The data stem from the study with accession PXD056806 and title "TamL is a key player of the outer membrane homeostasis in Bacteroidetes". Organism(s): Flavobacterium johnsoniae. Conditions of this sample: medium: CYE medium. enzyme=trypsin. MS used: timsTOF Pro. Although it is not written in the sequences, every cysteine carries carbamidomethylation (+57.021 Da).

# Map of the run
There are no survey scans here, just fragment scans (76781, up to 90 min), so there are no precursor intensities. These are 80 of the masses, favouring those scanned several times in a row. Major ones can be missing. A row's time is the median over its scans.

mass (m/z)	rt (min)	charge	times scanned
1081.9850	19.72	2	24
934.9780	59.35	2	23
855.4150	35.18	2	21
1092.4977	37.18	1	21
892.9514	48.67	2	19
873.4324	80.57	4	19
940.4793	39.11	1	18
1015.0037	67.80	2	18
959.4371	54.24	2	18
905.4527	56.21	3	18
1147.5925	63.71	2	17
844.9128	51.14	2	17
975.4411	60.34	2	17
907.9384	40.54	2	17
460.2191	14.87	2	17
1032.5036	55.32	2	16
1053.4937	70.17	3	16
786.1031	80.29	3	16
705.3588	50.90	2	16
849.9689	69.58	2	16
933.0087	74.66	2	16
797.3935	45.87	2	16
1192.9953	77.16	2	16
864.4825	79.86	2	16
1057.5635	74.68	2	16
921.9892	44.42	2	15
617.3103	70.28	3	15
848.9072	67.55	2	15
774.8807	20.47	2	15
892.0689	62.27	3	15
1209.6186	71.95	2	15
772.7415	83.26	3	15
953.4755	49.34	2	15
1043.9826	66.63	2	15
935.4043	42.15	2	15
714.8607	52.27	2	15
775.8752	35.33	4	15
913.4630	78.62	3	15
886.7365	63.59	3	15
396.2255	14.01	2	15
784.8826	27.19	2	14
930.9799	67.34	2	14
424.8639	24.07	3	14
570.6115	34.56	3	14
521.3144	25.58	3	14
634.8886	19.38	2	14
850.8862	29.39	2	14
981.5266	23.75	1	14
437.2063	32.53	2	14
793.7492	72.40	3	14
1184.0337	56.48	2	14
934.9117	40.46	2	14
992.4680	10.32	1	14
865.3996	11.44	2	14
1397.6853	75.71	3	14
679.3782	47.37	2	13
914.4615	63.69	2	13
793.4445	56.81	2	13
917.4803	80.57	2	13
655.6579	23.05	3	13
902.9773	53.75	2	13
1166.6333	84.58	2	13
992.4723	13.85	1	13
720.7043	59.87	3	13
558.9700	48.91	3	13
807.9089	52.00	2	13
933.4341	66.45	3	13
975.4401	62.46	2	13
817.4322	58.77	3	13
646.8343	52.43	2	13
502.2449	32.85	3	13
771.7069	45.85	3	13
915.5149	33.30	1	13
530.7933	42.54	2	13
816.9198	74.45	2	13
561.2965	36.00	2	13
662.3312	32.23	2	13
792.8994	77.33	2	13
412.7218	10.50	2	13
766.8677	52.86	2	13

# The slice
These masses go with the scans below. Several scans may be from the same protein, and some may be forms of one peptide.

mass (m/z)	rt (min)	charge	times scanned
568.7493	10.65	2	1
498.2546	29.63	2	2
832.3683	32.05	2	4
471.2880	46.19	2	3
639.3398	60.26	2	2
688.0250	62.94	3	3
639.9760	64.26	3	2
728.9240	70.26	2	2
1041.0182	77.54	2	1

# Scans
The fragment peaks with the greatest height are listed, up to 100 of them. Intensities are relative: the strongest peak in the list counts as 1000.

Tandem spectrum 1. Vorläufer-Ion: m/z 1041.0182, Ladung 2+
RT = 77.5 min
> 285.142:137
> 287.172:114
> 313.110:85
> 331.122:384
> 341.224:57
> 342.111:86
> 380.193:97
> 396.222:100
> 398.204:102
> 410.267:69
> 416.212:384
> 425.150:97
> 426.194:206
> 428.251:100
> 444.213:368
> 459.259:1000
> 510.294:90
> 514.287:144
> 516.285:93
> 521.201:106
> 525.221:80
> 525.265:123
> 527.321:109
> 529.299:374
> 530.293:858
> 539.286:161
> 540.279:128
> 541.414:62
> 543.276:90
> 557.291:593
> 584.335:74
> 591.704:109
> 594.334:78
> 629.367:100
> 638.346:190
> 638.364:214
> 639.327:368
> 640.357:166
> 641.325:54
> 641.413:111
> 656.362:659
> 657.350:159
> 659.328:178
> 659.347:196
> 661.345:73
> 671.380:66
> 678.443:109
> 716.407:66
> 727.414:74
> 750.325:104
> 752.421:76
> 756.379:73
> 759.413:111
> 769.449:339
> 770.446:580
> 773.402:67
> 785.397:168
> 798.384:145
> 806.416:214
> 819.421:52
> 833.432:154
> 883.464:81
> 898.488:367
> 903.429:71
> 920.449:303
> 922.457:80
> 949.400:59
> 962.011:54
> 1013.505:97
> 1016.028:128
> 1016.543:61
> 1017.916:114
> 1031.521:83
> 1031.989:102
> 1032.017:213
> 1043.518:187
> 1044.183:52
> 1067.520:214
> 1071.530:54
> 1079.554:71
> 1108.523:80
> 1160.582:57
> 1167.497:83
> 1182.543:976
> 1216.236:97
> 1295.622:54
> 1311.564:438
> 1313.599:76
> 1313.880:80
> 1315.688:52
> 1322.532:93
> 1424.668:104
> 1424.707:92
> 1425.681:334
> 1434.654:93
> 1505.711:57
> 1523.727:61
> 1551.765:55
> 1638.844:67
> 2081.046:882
Call: unidentified
Several fragments fit a peptide of similar m/z: ESNIIVLEDFNFEAPNTK, charge 2, m/z 1040.52; its peaks: 459.259 (y4+), 530.293 (y5+), 557.291 (b5+), 656.362 (b6+), 769.449 (b7+), 898.488 (b8+), 920.449 (y8+), 1067.520 (y9+), 1160.582 (b10+), 1182.543 (y10+), 1424.668 (y12+)

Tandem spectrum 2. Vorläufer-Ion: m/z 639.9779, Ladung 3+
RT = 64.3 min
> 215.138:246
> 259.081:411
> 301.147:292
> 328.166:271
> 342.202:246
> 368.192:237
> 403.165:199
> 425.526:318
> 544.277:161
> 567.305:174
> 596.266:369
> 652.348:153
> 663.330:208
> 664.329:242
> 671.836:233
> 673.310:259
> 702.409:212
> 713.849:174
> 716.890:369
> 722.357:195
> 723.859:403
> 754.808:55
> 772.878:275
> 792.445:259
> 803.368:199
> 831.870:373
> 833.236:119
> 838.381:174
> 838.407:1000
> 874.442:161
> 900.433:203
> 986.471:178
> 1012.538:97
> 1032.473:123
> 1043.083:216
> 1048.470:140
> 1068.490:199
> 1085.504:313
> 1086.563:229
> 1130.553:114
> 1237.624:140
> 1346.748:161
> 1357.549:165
Call: ELMTTSPKDLEESFYK
Posterior probability: 90%
Fragment assignments: 544.277 (y4+), 673.310 (y5+), 671.836 (y11++), 722.357 (y12++), 772.878 (y13++), 838.407 (y14++), 1237.624 (y10-H2O+), 663.330 (y11-NH3++), 713.849 (y12-NH3++), 215.138 (a2+)

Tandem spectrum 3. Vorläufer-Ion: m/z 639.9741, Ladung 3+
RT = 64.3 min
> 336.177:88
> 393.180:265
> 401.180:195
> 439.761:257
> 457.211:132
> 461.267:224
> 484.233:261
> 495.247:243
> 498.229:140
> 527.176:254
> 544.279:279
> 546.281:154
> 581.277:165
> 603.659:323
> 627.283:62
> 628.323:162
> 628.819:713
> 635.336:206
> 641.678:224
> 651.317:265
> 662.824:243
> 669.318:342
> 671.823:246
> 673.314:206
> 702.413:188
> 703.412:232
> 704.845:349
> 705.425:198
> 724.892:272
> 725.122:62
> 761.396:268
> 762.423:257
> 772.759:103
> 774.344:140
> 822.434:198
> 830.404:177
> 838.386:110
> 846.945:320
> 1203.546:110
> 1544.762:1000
The same precursor as scan 2 and at about the same time. Recurring here: that scan's y4+, y5+ and y11++.
Call: ELMTTSPKDLEESFYK
Posterior probability: 90%
Fragment assignments: 544.279 (y4+), 673.314 (y5+), 628.323 (y10++), 671.823 (y11++), 1544.762 (y13+), 838.386 (y14++), 662.824 (y11-H2O++), 457.211 (b4-H2O+)

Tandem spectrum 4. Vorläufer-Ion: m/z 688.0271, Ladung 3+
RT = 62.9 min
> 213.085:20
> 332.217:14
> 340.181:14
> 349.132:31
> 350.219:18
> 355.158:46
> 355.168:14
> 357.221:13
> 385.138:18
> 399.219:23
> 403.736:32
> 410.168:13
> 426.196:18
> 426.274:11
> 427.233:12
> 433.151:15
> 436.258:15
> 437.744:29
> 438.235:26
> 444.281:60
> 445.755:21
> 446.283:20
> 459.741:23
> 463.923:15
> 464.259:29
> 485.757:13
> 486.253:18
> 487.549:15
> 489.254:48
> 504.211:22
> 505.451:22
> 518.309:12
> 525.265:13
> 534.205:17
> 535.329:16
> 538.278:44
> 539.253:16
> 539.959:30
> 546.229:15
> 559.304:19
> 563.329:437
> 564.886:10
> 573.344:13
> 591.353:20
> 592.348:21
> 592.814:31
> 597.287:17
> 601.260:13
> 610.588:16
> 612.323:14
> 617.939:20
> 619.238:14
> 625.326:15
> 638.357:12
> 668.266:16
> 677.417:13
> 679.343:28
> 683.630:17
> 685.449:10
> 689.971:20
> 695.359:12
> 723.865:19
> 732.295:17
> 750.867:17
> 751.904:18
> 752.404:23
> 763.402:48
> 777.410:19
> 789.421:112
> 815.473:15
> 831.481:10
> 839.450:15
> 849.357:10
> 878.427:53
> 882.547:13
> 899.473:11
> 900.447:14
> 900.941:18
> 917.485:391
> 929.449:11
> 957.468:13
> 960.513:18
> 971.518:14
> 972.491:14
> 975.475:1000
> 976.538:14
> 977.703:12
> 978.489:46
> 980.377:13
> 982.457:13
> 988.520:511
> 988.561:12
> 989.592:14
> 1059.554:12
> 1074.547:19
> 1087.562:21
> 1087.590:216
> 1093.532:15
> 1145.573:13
Call: NVHIVPEQAVPDGDFPTVK
Posterior probability: 99%
Fragment assignments: 444.281 (y4+), 591.353 (y5+), 763.402 (y7+), 878.427 (y8+), 975.475 (y9+), 1074.547 (y10+), 1145.573 (y11+), 464.259 (b4+), 563.329 (b5+), 789.421 (b7+), 917.485 (b8+), 988.520 (b9+), 1087.590 (b10+), 426.274 (y4-H2O+), 573.344 (y5-H2O+), 957.468 (y9-H2O+), 899.473 (b8-H2O+), 900.447 (b8-NH3+), 485.757 (b9-H2O++), 486.253 (b9-NH3++), 213.085 (internal-PD), 350.219 (internal-VHI), 355.158 (internal-PEQ), 385.138 (internal-PDGD), 426.196 (internal-PEQA), 525.265 (internal-PEQAV)

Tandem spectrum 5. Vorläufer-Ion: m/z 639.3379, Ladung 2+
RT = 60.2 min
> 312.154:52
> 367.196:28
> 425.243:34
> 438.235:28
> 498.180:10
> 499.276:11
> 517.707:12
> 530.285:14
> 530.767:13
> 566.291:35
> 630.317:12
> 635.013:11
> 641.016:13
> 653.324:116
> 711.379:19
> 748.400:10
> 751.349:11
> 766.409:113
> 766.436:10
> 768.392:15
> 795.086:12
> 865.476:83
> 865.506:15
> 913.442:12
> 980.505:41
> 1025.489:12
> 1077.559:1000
Call: SIPDVLSQAGYK
Posterior probability: 99%
Fragment assignments: 367.196 (y3+), 438.235 (y4+), 566.291 (y5+), 653.324 (y6+), 766.409 (y7+), 865.476 (y8+), 980.505 (y9+), 1077.559 (y10+), 748.400 (y7-H2O+), 530.767 (y10-NH3++), 312.154 (internal-PDV)

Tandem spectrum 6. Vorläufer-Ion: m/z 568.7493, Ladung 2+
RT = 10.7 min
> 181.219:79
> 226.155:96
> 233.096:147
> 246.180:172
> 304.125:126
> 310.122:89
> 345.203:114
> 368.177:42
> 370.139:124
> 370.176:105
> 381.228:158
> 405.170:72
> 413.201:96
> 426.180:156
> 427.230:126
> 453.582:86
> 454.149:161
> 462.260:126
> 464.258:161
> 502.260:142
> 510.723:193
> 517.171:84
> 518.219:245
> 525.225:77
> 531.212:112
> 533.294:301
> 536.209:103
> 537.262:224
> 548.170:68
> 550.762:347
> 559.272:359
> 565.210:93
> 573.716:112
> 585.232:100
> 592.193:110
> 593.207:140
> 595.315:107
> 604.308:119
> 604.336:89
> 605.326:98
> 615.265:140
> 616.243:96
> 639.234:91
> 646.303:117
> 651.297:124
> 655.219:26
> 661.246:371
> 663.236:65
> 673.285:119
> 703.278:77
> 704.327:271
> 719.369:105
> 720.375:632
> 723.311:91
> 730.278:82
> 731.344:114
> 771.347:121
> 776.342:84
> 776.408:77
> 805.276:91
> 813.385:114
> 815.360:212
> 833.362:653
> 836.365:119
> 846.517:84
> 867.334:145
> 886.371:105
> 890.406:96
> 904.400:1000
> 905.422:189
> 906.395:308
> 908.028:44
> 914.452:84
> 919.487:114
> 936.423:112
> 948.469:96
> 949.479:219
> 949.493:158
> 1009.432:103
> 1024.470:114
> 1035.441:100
Call: TMAECYHPK
Posterior probability: 99%
Fragment assignments: 381.228 (y3+), 704.327 (y5+), 833.362 (y6+), 904.400 (y7+), 1035.441 (y8+), 518.219 (y8++), 233.096 (b2+), 593.207 (b5+), 226.155 (y2-H2O+), 815.360 (y6-H2O+), 565.210 (a5+)

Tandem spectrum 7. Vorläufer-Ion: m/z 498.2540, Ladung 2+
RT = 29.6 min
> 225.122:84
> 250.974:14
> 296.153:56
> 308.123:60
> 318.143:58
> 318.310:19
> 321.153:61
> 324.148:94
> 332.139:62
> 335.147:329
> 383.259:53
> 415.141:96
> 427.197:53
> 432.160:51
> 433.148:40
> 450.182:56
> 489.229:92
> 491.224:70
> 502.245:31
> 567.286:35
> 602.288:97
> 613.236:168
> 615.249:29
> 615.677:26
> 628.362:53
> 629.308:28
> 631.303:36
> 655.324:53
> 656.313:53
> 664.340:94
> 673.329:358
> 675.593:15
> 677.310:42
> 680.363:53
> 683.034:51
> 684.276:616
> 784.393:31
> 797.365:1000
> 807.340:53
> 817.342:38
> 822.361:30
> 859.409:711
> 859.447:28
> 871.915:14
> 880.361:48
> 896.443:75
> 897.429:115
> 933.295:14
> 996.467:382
Call: VVIAYDCR
Posterior probability: 99%
Fragment assignments: 335.147 (y2+), 450.182 (y3+), 613.236 (y4+), 684.276 (y5+), 797.365 (y6+), 896.443 (y7+), 383.259 (b4+), 432.160 (y3-H2O+), 433.148 (y3-NH3+)

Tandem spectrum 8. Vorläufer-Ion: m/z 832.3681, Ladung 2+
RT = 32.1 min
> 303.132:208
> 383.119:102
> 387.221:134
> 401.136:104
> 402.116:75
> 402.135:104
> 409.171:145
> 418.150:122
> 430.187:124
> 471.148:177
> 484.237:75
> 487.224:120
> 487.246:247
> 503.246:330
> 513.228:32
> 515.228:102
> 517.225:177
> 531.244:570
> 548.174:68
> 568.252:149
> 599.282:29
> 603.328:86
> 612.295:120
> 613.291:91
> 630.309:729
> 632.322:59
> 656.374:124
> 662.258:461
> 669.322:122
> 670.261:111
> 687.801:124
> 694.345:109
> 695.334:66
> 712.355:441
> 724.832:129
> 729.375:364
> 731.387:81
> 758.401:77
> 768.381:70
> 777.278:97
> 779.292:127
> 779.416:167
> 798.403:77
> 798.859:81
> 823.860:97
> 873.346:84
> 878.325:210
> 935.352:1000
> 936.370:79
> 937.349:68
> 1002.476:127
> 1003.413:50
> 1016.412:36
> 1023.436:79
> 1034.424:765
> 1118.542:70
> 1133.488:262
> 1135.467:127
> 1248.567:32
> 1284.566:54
Call: TNSDIVVGTDPDCDR
Posterior probability: 99%
Fragment assignments: 662.258 (y5+), 777.278 (y6+), 878.325 (y7+), 935.352 (y8+), 1034.424 (y9+), 1133.488 (y10+), 724.832 (y13++), 303.132 (b3+), 418.150 (b4+), 531.244 (b5+), 630.309 (b6+), 729.375 (b7+), 1002.476 (b10+), 548.174 (y4-NH3+), 1016.412 (y9-H2O+), 401.136 (b4-NH3+), 513.228 (b5-H2O+), 612.295 (b6-H2O+), 613.291 (b6-NH3+), 712.355 (b7-NH3+), 768.381 (b8-H2O+), 503.246 (a5+), 823.860 (p-NH3++)

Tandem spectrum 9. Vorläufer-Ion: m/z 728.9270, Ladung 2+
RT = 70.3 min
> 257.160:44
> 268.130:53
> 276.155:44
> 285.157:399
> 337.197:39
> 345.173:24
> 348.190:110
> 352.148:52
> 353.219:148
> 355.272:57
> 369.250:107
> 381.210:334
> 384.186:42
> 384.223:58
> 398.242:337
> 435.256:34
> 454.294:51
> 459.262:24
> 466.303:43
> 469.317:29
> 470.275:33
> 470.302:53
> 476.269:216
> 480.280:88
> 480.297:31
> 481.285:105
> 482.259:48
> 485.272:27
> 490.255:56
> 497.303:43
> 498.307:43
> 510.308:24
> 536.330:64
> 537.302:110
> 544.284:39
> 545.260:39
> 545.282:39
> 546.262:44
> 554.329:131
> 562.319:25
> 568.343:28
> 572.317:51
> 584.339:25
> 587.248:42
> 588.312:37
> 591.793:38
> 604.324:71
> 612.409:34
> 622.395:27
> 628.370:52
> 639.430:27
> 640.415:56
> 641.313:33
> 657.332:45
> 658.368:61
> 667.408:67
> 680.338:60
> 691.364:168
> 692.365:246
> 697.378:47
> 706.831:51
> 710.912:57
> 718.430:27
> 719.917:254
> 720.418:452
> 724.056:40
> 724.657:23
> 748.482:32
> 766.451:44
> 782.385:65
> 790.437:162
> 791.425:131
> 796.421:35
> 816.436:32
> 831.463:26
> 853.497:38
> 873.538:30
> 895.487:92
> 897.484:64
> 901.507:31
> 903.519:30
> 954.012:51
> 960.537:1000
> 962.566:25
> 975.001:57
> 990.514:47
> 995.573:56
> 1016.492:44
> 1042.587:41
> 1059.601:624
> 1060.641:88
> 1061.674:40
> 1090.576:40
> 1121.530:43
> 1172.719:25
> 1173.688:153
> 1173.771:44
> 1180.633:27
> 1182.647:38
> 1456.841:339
Call: QGVIVGIVSQSLEK
Posterior probability: 50%
Next best: QGVIVGIVSQSIEK, probability 50%
Leucine and isoleucine cannot be told apart here.
Fragment assignments for the first candidate: 276.155 (y2+), 476.269 (y4+), 604.324 (y5+), 691.364 (y6+), 790.437 (y7+), 903.519 (y8+), 960.537 (y9+), 1059.601 (y10+), 285.157 (b3+), 398.242 (b4+), 497.303 (b5+), 554.329 (b6+), 667.408 (b7+), 1042.587 (y10-NH3+), 268.130 (b3-NH3+), 381.210 (b4-NH3+), 480.280 (b5-NH3+), 537.302 (b6-NH3+), 748.482 (b8-H2O+), 257.160 (a3+), 719.917 (p-H2O++), 720.418 (p-NH3++), 1456.841 (p+), 369.250 (internal-GVIV)

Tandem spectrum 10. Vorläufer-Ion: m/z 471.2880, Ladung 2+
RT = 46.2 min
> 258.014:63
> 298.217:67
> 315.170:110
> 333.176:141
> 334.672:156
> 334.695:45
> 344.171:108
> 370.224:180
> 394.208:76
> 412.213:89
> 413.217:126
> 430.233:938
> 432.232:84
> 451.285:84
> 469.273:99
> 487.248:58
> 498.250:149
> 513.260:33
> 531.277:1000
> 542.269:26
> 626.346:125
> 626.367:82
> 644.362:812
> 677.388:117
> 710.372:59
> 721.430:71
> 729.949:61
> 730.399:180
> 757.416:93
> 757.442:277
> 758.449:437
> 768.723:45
Call: ALLLTPEGK
Posterior probability: 99%
Fragment assignments: 333.176 (y3+), 430.233 (y4+), 531.277 (y5+), 644.362 (y6+), 757.442 (y7+), 298.217 (b3+), 315.170 (y3-H2O+), 412.213 (y4-H2O+), 513.260 (y5-H2O+), 626.346 (y6-H2O+), 370.224 (y7-H2O++)

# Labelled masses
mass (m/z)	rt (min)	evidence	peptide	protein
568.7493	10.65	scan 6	TMAECYHPK	SnoaL-like domain-containing protein (A5FG52)
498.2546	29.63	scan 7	VVIAYDCR	Phosphomannomutase (A0A1M5KJH4)
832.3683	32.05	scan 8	TNSDIVVGTDPDCDR	Phosphomannomutase (A0A1M5KJH4)
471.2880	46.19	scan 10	ALLLTPEGK	NAD(P)-dependent dehydrogenase, short-chain alcohol dehydrogenase family (A0A1M5TWQ8)
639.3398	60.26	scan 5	SIPDVLSQAGYK	Phosphomannomutase (A0A1M5KJH4)
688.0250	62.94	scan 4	NVHIVPEQAVPDGDFPTVK	Phosphomannomutase (A0A1M5KJH4)
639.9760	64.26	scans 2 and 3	ELMTTSPKDLEESFYK	Phosphomannomutase (A0A1M5KJH4)
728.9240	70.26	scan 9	QGVIVGIVSQSLEK (I or L uncertain)	NAD(P)-dependent dehydrogenase, short-chain alcohol dehydrogenase family (A0A1M5TWQ8)
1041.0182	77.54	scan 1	unknown	-

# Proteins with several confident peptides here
- Scans 2, 3, 4, 5, 7 and 8: 5 peptides of Phosphomannomutase (SAMN05444388_10393, A0A1M5KJH4). These scans cover residues 29-44, 91-98, 242-272 and 292-306 of its 575 residues.
- Scans 9 and 10: 2 peptides of NAD(P)-dependent dehydrogenase, short-chain alcohol dehydrogenase family (SAMN05444388_11266, A0A1M5TWQ8). These scans cover residues 32-45 and 208-216 of its 270 residues.